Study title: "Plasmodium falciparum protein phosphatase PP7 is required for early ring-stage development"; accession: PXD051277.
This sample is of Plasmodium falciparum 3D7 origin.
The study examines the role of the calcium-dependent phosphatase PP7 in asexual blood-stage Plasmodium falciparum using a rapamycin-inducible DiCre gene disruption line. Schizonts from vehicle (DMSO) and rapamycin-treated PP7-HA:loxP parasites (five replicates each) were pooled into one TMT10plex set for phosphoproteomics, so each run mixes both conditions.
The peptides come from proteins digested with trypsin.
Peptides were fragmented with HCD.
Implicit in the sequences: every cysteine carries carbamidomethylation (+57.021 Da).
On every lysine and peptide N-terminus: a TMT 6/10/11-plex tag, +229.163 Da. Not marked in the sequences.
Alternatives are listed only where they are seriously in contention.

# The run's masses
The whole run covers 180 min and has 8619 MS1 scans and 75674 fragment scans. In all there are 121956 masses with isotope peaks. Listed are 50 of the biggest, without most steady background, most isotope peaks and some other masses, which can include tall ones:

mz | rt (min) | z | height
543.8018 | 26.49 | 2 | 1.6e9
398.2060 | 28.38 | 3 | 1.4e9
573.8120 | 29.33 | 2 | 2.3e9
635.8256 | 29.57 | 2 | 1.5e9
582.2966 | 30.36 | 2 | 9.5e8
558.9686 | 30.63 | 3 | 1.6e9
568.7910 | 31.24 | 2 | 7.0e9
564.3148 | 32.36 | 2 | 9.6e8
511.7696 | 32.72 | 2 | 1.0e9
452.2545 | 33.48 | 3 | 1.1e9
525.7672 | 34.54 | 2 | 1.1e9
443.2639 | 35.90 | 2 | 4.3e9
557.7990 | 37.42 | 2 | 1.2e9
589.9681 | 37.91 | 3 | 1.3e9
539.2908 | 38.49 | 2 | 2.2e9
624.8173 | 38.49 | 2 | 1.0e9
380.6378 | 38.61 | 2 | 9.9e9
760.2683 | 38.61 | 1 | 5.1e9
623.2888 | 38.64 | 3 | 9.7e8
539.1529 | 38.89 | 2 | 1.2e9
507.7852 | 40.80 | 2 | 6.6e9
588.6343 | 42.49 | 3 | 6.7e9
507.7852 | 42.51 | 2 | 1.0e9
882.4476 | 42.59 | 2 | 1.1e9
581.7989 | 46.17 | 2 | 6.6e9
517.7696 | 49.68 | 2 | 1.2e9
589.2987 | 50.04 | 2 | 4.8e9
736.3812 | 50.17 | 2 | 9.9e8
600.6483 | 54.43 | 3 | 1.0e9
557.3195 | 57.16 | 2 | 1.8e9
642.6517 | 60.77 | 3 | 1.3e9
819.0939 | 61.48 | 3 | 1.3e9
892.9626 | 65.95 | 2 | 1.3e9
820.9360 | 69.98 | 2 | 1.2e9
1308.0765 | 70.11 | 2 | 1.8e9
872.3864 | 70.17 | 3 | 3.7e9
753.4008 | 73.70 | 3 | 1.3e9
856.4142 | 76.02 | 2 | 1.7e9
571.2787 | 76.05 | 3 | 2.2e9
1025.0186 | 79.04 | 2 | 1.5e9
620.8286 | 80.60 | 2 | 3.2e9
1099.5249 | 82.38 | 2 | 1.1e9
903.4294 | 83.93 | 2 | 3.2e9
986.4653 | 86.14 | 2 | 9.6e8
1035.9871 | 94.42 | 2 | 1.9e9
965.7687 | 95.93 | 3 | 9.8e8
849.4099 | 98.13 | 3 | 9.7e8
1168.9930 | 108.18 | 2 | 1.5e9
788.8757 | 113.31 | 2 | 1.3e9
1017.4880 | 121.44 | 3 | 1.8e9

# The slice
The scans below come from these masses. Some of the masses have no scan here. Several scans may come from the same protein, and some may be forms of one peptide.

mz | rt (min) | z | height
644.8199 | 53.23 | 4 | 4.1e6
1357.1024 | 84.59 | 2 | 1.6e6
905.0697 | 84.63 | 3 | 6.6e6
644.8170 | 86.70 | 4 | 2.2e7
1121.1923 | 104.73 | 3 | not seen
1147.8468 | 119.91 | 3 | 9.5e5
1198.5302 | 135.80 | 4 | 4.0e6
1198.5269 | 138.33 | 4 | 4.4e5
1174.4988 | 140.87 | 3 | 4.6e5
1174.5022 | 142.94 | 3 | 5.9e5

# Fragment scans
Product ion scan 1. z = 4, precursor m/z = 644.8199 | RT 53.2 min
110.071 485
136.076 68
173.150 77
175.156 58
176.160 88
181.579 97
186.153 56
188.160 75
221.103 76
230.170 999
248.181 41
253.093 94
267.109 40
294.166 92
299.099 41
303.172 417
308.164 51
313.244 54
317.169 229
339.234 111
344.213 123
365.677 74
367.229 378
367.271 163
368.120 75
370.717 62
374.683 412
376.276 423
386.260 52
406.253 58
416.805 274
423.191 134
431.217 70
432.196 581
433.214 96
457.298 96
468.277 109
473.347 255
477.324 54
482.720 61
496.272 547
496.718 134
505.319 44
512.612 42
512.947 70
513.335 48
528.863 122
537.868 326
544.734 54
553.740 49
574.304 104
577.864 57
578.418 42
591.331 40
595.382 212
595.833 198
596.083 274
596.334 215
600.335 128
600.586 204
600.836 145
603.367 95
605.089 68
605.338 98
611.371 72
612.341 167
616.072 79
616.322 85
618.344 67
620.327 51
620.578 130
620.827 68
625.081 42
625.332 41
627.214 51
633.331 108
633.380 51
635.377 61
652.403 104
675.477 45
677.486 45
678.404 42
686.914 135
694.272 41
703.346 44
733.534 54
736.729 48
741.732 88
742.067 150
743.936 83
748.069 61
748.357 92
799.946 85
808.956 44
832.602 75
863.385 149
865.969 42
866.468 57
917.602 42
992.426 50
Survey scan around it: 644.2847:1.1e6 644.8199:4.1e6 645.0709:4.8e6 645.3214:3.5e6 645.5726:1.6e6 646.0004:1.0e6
Best candidate: HEHDDENS(+79.97)NDEIVKK, firm
Protein: Small subunit rRNA processing factor, putative (PF3D7_1207100, Q8I5X4)
Interpreted peaks:
* 230.170 = tag ion
* 432.196 = b5++
* 496.272 = b2
* 110.071 = Imm-H
* 376.276 = y1
* 374.683 = b4++
* 367.229 = b1
* 537.868 = y5++
* 416.805 = y3++
* 473.347 = y4++
* 317.169 = b3++
* 595.382 = y6++
* 367.271 = y2++
* 863.385 = b5
* 686.914 = y8-H3PO4++
* 496.718 = b6++
* 423.191 = b5-H2O++
* 620.578 = parent-H3PO4++++ iso1
* 528.863 = y5-H2O++
* 339.234 = a1
* 468.277 = a2
* 633.331 = b3
* 652.403 = y7++
* 605.338 = a3
* 253.093 = int(HD)
* 748.357 = b4
* 743.936 = y9-H3PO4++
* 832.602 = y3
* 368.120 = int(HDD)
* 365.677 = b4-H2O++
* 620.827 = parent-H3PO4++++ iso2
* 866.468 = y11-H3PO4++ iso1
* 733.534 = y2
* 544.734 = b7-H2O++
* 308.164 = b3-H2O++
* 620.327 = parent-H3PO4++++
* 992.426 = b6
* 553.740 = b7++
* 865.969 = y11-H3PO4++
* 267.109 = int(EH)

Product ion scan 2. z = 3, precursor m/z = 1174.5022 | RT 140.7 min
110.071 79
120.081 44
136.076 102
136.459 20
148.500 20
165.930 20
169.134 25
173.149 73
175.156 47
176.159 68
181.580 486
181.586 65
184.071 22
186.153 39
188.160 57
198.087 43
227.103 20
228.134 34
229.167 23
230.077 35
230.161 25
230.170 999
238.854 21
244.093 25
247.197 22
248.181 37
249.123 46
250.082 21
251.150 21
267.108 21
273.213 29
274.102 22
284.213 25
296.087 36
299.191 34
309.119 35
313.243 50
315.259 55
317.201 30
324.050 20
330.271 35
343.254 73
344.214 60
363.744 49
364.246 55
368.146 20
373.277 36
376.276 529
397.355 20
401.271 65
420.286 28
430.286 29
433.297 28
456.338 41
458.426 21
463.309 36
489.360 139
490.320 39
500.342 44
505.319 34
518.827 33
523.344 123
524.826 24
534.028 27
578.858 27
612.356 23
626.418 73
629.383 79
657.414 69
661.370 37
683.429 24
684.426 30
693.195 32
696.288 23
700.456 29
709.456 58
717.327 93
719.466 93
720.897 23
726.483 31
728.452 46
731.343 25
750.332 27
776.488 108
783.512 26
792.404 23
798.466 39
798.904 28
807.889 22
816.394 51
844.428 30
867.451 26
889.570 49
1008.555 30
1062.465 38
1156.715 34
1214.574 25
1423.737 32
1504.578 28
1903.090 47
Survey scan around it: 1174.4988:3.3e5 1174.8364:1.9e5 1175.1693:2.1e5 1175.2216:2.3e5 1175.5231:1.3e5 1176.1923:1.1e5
Best candidate: ILNNNLEDS(+79.97)NTIS(+79.97)DDDDAS(+79.97)S(+79.97)LPPRK, speculative / ILNNNLEDS(+79.97)NT(+79.97)IS(+79.97)DDDDAS(+79.97)SLPPRK, speculative / ILNNNLEDS(+79.97)NT(+79.97)ISDDDDAS(+79.97)S(+79.97)LPPRK, speculative / ILNNNLEDS(+79.97)NT(+79.97)IS(+79.97)DDDDASS(+79.97)LPPRK, speculative
Protein: Small subunit rRNA processing factor, putative (PF3D7_1207100, Q8I5X4), if the peptide is right
Interpreted peaks for the leading candidate:
* 230.170 = tag ion
* 376.276 = y1
* 343.254 = b1
* 709.456 = y4-NH3
* 315.259 = a1
* 363.744 = y4++
* 456.338 = b2
* 798.466 = b5
* 726.483 = y4
* 684.426 = b4
* 420.286 = y5++

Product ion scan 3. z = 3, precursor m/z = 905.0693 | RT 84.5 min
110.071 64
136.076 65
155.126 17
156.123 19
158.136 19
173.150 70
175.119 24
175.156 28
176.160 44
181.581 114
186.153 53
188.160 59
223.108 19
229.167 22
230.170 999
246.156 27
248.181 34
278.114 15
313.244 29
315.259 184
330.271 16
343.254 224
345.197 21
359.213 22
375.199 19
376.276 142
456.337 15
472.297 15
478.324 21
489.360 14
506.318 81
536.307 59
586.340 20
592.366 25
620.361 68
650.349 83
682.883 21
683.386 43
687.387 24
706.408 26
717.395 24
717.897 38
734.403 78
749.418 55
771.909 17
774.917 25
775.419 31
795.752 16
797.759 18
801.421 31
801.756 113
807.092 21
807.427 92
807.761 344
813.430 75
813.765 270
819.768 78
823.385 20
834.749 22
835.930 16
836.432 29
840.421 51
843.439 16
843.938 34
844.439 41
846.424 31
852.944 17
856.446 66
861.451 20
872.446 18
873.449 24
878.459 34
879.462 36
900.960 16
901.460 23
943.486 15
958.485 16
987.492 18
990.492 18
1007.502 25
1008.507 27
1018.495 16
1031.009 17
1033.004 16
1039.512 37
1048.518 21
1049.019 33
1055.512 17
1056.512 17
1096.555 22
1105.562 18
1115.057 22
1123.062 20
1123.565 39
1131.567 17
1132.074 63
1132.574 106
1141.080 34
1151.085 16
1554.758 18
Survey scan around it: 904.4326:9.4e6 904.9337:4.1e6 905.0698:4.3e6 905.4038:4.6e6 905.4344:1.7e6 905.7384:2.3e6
Best candidate: IYNNS(+79.97)S(+79.97)NS(+79.97)KEEVNCK, firm
Protein: Small subunit rRNA processing factor, putative (PF3D7_1207100, Q8I5X4)
Interpreted peaks:
* 230.170 = tag ion
* 343.254 = b1
* 315.259 = a1
* 376.276 = y1
* 650.349 = y3
* 506.318 = b2
* 734.403 = b4
* 620.361 = b3
* 136.076 = Imm-Y
* 536.307 = y2
* 749.418 = y4
* 717.897 = y8-H3PO4++ iso1
* 879.462 = y5 iso1
* 878.459 = y5
* 1008.507 = y6 iso1
* 706.408 = a4
* 1007.502 = y6
* 592.366 = a3
* 717.395 = y8-H3PO4++
* 682.883 = y7++
* 478.324 = a2

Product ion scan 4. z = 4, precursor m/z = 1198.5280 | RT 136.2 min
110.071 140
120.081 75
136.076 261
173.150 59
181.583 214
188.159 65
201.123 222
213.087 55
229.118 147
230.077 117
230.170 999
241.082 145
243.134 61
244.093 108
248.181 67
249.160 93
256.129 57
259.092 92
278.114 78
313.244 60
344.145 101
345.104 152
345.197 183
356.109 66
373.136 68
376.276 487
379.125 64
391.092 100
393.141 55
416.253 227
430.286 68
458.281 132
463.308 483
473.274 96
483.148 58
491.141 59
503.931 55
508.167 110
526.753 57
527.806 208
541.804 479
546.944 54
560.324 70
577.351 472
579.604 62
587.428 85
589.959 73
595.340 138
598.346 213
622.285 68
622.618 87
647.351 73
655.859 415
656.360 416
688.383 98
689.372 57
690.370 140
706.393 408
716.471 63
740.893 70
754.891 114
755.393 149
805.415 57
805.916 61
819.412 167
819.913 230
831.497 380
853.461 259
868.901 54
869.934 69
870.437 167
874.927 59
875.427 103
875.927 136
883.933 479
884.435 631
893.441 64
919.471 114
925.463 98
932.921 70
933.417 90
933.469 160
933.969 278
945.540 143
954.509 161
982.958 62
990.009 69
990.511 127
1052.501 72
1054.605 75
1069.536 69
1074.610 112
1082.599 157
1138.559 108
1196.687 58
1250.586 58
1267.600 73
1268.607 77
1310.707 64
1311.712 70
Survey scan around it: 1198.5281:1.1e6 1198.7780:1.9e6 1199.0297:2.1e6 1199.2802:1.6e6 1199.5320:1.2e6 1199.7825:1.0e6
Best candidate: KEDNHIDS(+79.97)EEEVLYNDDIDLEEDQES(+79.97)DTFENSK, good / KEDNHIDS(+79.97)EEEVLY(+79.97)NDDIDLEEDQESDTFENSK, speculative
Protein: Small subunit rRNA processing factor, putative (PF3D7_1207100, Q8I5X4)
Interpreted peaks for the leading candidate:
* 230.170 = tag ion
* 884.435 = b11-H3PO4++ iso1
* 376.276 = y1
* 463.308 = y2
* 541.804 = b5++
* 883.933 = b11-H3PO4++
* 577.351 = y3
* 656.360 = b7++ iso1
* 655.859 = b7++
* 706.393 = y4
* 831.497 = b3
* 933.969 = b12-H3PO4++ iso1
* 136.076 = Imm-Y
* 853.461 = y5
* 819.913 = b10-H3PO4++ iso1
* 416.253 = b3++
* 201.123 = int(ID-CO)
* 598.346 = b6++
* 819.412 = b10-H3PO4++
* 954.509 = y6
* 933.469 = b12-H3PO4++
* 1082.599 = b5
* 345.104 = int(NDD)
* 755.393 = b9-H3PO4++ iso1
* 229.118 = int(ID)
* 241.082 = int(EE-H2O)
* 945.540 = b4
* 110.071 = Imm-H
* 690.370 = b8-H3PO4++
* 990.511 = b13-H3PO4++ iso1
* 230.077 = int(DN)
* 754.891 = b9-H3PO4++
* 508.167 = int(YNDD)
* 244.093 = int(DQ)
* 1138.559 = y8-H3PO4
* 344.145 = int(DDI)
* 688.383 = y4-H2O
* 473.274 = b4++
* 259.092 = int(EE)
* 933.417 = b11++ iso1
* 622.618 = b11+++ iso1
* 587.428 = b1
* 278.114 = int(YN)
* 1268.607 = y9-H3PO4 iso1
* 1054.605 = a5
* 120.081 = Imm-F
* 1267.600 = y9-H3PO4
* 647.351 = b7-NH3++
* 1052.501 = y7-NH3
* 932.921 = b11++
* 560.324 = y3-NH3
* 1311.712 = b7 iso1
* 990.009 = b13-H3PO4++
* 1069.536 = y7
* 373.136 = int(EDQ)
* 622.285 = b11+++
* 1310.707 = b7
* 716.471 = b2
* 243.134 = int(LE)
* 689.372 = y4-NH3
* 393.141 = int(YND)

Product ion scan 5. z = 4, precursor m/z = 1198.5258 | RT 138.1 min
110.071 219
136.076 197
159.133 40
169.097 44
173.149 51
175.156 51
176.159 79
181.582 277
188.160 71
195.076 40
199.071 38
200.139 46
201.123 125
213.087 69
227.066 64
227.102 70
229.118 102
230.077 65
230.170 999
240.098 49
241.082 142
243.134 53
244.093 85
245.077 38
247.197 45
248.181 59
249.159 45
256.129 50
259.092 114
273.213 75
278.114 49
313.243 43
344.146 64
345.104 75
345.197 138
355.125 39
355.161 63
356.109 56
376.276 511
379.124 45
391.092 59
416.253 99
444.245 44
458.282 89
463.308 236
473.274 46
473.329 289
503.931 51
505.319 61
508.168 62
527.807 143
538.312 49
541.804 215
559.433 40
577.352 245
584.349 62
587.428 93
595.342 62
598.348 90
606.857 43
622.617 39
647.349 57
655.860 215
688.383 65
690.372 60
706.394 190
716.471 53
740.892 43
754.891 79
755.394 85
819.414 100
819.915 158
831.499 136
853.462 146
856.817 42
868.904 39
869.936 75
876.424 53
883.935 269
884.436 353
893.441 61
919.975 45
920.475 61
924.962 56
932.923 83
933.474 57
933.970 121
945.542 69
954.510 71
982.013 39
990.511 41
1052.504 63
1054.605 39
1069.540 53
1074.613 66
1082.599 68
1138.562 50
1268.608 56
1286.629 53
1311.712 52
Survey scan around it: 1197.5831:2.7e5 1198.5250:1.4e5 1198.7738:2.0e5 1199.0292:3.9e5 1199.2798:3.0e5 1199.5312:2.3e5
The same precursor as scan 4, but 2 min later. The peaks in common include scan 4's b11++, y1, y2, y3, y4, y5, y6 and y7.
Best candidate: KEDNHIDS(+79.97)EEEVLYNDDIDLEEDQES(+79.97)DTFENSK, fair / KEDNHIDS(+79.97)EEEVLY(+79.97)NDDIDLEEDQESDTFENSK, speculative
Protein: Small subunit rRNA processing factor, putative (PF3D7_1207100, Q8I5X4)
Interpreted peaks for the leading candidate:
* 230.170 = tag ion
* 376.276 = y1
* 884.436 = b11-H3PO4++ iso1
* 883.935 = b11-H3PO4++
* 577.352 = y3
* 463.308 = y2
* 110.071 = Imm-H
* 541.804 = b5++
* 655.860 = b7++
* 136.076 = Imm-Y
* 706.394 = y4
* 819.915 = b10-H3PO4++ iso1
* 853.462 = y5
* 831.499 = b3
* 933.970 = b12-H3PO4++ iso1
* 819.414 = b10-H3PO4++
* 416.253 = b3++
* 587.428 = b1
* 598.348 = b6++
* 755.394 = b9-H3PO4++ iso1
* 932.923 = b11++
* 754.891 = b9-H3PO4++
* 345.104 = int(NDD)
* 954.510 = y6
* 945.542 = b4
* 1082.599 = b5
* 688.383 = y4-H2O
* 344.146 = int(DDI)
* 1052.504 = y7-NH3
* 508.168 = int(YNDD)
* 690.372 = b8-H3PO4++
* 933.474 = b12-H3PO4++
* 647.349 = b7-NH3++
* 716.471 = b2
* 1069.540 = y7
* 1138.562 = y8-H3PO4
* 473.274 = b4++
* 559.433 = a1
* 1054.605 = a5

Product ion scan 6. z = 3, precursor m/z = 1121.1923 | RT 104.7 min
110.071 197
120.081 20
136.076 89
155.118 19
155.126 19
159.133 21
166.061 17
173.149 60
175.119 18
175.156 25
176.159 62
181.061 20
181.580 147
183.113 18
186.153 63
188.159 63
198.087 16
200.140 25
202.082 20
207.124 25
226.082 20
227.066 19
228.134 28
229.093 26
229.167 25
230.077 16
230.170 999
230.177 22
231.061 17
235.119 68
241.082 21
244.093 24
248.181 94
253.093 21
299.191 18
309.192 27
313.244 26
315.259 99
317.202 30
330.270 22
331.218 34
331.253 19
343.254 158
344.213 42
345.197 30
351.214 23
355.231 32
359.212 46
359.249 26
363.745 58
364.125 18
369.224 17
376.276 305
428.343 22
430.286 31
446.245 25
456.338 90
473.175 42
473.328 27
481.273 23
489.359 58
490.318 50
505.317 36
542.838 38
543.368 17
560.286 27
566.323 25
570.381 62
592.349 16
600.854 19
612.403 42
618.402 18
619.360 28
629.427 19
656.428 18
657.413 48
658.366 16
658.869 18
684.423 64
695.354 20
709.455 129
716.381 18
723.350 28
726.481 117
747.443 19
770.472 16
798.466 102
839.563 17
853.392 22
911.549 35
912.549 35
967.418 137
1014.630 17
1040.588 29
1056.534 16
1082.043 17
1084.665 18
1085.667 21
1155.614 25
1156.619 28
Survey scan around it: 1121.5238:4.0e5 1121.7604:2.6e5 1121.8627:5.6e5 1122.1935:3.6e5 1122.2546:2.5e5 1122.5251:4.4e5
Best candidate: ILNNNLEDS(+79.97)NTIS(+79.97)DDDDASSLPPRK, tentative / ILNNNLEDS(+79.97)NT(+79.97)ISDDDDASSLPPRK, speculative / ILNNNLEDSNT(+79.97)IS(+79.97)DDDDASSLPPRK, speculative
Protein: Small subunit rRNA processing factor, putative (PF3D7_1207100, Q8I5X4)
Interpreted peaks for the leading candidate:
* 230.170 = tag ion
* 376.276 = y1
* 343.254 = b1
* 709.455 = y4-NH3
* 726.481 = y4
* 798.466 = b5
* 315.259 = a1
* 456.338 = b2
* 684.423 = b4
* 570.381 = b3
* 363.745 = y4++
* 612.403 = y3-NH3
* 542.838 = y8++
* 912.549 = b6 iso1
* 911.549 = b6
* 355.231 = y4-NH3++
* 1040.588 = b7
* 1156.619 = b8 iso1
* 359.249 = y1-NH3
* 1155.614 = b8
* 351.214 = int(PPR)
* 428.343 = a2
* 1085.667 = y8 iso1
* 629.427 = y3
* 1084.665 = y8
* 656.428 = a4
* 839.563 = y5
* 770.472 = a5

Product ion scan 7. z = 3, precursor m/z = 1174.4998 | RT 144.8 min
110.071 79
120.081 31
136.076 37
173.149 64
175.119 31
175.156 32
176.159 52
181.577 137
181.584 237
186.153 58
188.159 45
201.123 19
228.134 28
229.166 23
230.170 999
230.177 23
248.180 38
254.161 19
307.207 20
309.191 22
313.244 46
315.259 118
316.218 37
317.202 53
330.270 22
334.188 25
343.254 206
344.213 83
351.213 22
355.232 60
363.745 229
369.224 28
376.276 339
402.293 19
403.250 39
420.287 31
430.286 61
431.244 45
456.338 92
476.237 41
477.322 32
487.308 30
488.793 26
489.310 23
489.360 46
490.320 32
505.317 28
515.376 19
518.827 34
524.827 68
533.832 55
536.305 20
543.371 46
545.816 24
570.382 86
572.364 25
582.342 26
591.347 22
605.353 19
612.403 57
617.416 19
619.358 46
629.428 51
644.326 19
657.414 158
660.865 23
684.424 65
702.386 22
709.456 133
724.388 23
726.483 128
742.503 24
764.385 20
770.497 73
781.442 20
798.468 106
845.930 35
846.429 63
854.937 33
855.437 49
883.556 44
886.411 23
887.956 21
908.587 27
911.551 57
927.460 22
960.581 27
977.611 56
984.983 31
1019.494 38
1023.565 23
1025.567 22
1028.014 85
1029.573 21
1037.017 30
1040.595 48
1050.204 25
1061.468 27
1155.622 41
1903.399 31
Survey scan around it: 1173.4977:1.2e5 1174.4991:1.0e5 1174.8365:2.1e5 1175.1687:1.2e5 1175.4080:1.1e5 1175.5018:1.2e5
Best candidate: ILNNNLEDS(+79.97)NT(+79.97)IS(+79.97)DDDDASS(+79.97)LPPRK, tentative / ILNNNLEDS(+79.97)NT(+79.97)IS(+79.97)DDDDAS(+79.97)SLPPRK, speculative
Protein: Small subunit rRNA processing factor, putative (PF3D7_1207100, Q8I5X4)
Interpreted peaks for the leading candidate:
* 230.170 = tag ion
* 376.276 = y1
* 363.745 = y4++
* 343.254 = b1
* 709.456 = y4-NH3
* 726.483 = y4
* 315.259 = a1
* 798.468 = b5
* 456.338 = b2
* 570.382 = b3
* 684.424 = b4
* 355.232 = y4-NH3++
* 612.403 = y3-NH3
* 911.551 = b6
* 533.832 = y8-H3PO4++
* 629.428 = y3
* 1040.595 = b7
* 883.556 = a6
* 1155.622 = b8
* 420.287 = y5++
* 908.587 = y6-H3PO4
* 1023.565 = b7-NH3
* 351.213 = int(PPR)
* 591.347 = y9-H3PO4++
* 781.442 = b5-NH3

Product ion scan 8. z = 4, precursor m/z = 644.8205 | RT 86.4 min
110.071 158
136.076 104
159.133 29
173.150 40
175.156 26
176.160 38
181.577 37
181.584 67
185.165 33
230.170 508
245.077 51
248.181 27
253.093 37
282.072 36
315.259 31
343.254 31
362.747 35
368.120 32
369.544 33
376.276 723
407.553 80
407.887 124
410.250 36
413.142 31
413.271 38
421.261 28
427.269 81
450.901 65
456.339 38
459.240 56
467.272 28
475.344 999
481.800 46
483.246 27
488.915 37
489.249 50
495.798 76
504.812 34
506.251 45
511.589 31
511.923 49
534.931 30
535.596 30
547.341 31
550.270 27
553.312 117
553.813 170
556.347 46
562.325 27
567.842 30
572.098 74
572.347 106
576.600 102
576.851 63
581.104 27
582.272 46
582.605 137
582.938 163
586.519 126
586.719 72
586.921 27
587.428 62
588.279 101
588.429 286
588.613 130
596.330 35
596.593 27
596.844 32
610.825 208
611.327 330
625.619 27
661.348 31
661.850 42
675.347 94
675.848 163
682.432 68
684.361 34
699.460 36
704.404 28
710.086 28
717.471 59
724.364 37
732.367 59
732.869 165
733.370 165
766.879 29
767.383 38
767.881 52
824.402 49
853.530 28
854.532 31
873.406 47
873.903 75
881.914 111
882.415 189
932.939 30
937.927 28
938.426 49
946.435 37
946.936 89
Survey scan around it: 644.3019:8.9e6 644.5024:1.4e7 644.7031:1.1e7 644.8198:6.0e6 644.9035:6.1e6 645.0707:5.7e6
Best candidate: KHEHDDENS(+79.97)NDEIVK, firm
Protein: Small subunit rRNA processing factor, putative (PF3D7_1207100, Q8I5X4)
Interpreted peaks:
* 475.344 = y2
* 376.276 = y1
* 230.170 = tag ion
* 588.429 = y3
* 610.825 = b6++
* 110.071 = Imm-H
* 553.312 = b5++
* 675.347 = b7++
* 427.269 = b3++
* 407.553 = b6+++
* 495.798 = b4++
* 587.428 = b1
* 717.471 = y4
* 732.367 = b8++
* 767.881 = b9-H3PO4++ iso2
* 767.383 = b9-H3PO4++ iso1
* 946.435 = y14-H3PO4++
* 699.460 = y4-H2O
* 362.747 = b2++
* 368.120 = int(HDD)
* 854.532 = b3 iso1
* 766.879 = b9-H3PO4++
* 853.530 = b3

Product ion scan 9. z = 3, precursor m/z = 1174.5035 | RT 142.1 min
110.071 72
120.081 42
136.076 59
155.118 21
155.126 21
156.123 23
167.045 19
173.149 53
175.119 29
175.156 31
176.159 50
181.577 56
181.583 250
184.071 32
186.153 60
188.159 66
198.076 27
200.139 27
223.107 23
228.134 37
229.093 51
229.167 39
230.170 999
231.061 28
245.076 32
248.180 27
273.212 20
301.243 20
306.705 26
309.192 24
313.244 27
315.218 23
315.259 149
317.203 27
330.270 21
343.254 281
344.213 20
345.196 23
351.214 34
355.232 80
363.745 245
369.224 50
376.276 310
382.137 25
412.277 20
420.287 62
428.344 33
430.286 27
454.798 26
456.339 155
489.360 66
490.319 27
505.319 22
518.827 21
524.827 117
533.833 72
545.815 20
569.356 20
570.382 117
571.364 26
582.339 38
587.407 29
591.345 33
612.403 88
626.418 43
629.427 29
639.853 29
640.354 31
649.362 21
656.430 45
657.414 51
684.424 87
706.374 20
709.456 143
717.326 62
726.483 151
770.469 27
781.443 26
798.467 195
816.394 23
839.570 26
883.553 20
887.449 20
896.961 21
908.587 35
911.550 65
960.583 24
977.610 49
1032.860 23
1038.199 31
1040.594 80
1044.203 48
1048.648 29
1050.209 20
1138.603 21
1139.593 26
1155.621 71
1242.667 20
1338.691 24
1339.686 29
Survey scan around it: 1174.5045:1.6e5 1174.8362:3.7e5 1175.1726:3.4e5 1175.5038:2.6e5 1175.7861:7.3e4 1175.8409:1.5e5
Best candidate: ILNNNLEDS(+79.97)NT(+79.97)IS(+79.97)DDDDASS(+79.97)LPPRK, good / ILNNNLEDS(+79.97)NT(+79.97)IS(+79.97)DDDDAS(+79.97)SLPPRK, speculative
Protein: Small subunit rRNA processing factor, putative (PF3D7_1207100, Q8I5X4)
Interpreted peaks for the leading candidate:
* 230.170 = tag ion
* 376.276 = y1
* 343.254 = b1
* 363.745 = y4++
* 798.467 = b5
* 456.339 = b2
* 726.483 = y4
* 315.259 = a1
* 709.456 = y4-NH3
* 570.382 = b3
* 612.403 = y3-NH3
* 684.424 = b4
* 355.232 = y4-NH3++
* 1040.594 = b7
* 533.833 = y8-H3PO4++
* 1155.621 = b8
* 911.550 = b6
* 420.287 = y5++
* 229.093 = int(NN)
* 656.430 = a4
* 228.134 = int(LN)
* 908.587 = y6-H3PO4
* 351.214 = int(PPR)
* 591.345 = y9-H3PO4++
* 428.344 = a2
* 245.076 = int(ED)
* 629.427 = y3
* 1339.686 = b10-H3PO4 iso1
* 231.061 = int(DD)
* 200.139 = int(LN-CO)
* 770.469 = a5
* 781.443 = b5-NH3
* 454.798 = y6-H3PO4++
* 306.705 = y3-NH3++
* 839.570 = y5
* 1338.691 = b10-H3PO4
* 315.218 = y3++
* 1138.603 = b8-NH3
* 883.553 = a6
* 706.374 = y11-H3PO4++

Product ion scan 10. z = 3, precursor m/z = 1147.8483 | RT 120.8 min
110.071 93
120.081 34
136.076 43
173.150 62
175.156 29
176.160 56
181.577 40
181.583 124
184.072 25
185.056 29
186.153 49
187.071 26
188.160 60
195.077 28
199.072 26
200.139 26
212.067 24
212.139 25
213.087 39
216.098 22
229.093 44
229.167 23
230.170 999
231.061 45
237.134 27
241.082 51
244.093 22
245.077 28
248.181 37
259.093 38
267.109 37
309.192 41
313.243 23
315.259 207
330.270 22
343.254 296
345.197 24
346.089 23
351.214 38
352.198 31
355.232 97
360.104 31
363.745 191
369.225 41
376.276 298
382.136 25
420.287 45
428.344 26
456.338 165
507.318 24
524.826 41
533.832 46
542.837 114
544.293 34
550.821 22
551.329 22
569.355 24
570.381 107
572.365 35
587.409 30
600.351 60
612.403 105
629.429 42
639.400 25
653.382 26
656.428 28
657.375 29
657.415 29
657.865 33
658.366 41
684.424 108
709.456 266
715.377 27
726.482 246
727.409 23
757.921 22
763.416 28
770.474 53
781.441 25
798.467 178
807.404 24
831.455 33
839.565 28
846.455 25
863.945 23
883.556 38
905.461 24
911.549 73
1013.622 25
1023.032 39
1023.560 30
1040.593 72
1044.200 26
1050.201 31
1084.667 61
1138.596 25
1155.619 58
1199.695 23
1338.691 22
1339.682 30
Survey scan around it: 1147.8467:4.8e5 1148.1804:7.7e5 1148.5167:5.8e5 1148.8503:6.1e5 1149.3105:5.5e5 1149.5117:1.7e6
Relative to scan 9, the neutral mass is about 79.97 Da lighter. The peaks in common include that scan's b7, b8, y1, y3, y4, y4++, y5 and y5++.
Best candidate: ILNNNLEDS(+79.97)NT(+79.97)IS(+79.97)DDDDASSLPPRK, good
Protein: Small subunit rRNA processing factor, putative (PF3D7_1207100, Q8I5X4)
Interpreted peaks:
* 230.170 = tag ion
* 376.276 = y1
* 343.254 = b1
* 709.456 = y4-NH3
* 726.482 = y4
* 315.259 = a1
* 363.745 = y4++
* 798.467 = b5
* 456.338 = b2
* 542.837 = y8++
* 684.424 = b4
* 570.381 = b3
* 612.403 = y3-NH3
* 355.232 = y4-NH3++
* 911.549 = b6
* 1040.593 = b7
* 1084.667 = y8
* 600.351 = y9++
* 1155.619 = b8
* 770.474 = a5
* 533.832 = y8-H2O++
* 420.287 = y5++
* 231.061 = int(DD)
* 229.093 = int(NN)
* 629.429 = y3
* 658.366 = y10++ iso1
* 351.214 = int(PPR)
* 883.556 = a6
* 657.865 = y10++
* 1339.682 = b10-H3PO4 iso1
* 1023.560 = b7-NH3
* 656.428 = a4
* 839.565 = y5
* 245.077 = int(ED)
* 715.377 = y11++
* 187.071 = int(DA)
* 428.344 = a2
* 781.441 = b5-NH3
* 1013.622 = y7
* 1138.596 = b8-NH3
* 507.318 = y7++
* 807.404 = y13-H3PO4++
* 863.945 = y14-H3PO4++
* 1199.695 = y9
* 346.089 = int(DDD)
* 1338.691 = b10-H3PO4

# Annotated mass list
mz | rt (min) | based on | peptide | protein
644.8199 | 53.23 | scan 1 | HEHDDENS(+79.97)NDEIVKK | Small subunit rRNA processing factor, putative (Q8I5X4)
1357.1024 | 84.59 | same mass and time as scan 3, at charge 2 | IYNNS(+79.97)S(+79.97)NS(+79.97)KEEVNCK | Small subunit rRNA processing factor, putative (Q8I5X4)
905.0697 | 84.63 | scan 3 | IYNNS(+79.97)S(+79.97)NS(+79.97)KEEVNCK | Small subunit rRNA processing factor, putative (Q8I5X4)
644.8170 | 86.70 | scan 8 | KHEHDDENS(+79.97)NDEIVK | Small subunit rRNA processing factor, putative (Q8I5X4)
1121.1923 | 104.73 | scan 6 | ILNNNLEDS(+79.97)NTIS(+79.97)DDDDASSLPPRK (site uncertain) | Small subunit rRNA processing factor, putative (Q8I5X4)
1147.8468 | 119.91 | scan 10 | ILNNNLEDS(+79.97)NT(+79.97)IS(+79.97)DDDDASSLPPRK | Small subunit rRNA processing factor, putative (Q8I5X4)
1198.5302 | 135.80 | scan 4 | KEDNHIDS(+79.97)EEEVLYNDDIDLEEDQES(+79.97)DTFENSK (site uncertain) | Small subunit rRNA processing factor, putative (Q8I5X4)
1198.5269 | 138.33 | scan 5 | KEDNHIDS(+79.97)EEEVLYNDDIDLEEDQES(+79.97)DTFENSK (site uncertain) | Small subunit rRNA processing factor, putative (Q8I5X4)
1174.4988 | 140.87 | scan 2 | ILNNNLEDS(+79.97)NTIS(+79.97)DDDDAS(+79.97)S(+79.97)LPPRK (only a guess) | Small subunit rRNA processing factor, putative (Q8I5X4), if the peptide is right
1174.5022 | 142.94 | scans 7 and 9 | ILNNNLEDS(+79.97)NT(+79.97)IS(+79.97)DDDDASS(+79.97)LPPRK (site uncertain) | Small subunit rRNA processing factor, putative (Q8I5X4)

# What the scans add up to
- Scans 1, 3, 4, 5, 6, 7, 8, 9 and 10: 5 peptides of Small subunit rRNA processing factor, putative (PF3D7_1207100, Q8I5X4). These scans cover residues 29-44, 49-63, 82-106 and 113-145 of its 840 residues. Scan 2 may belong here too.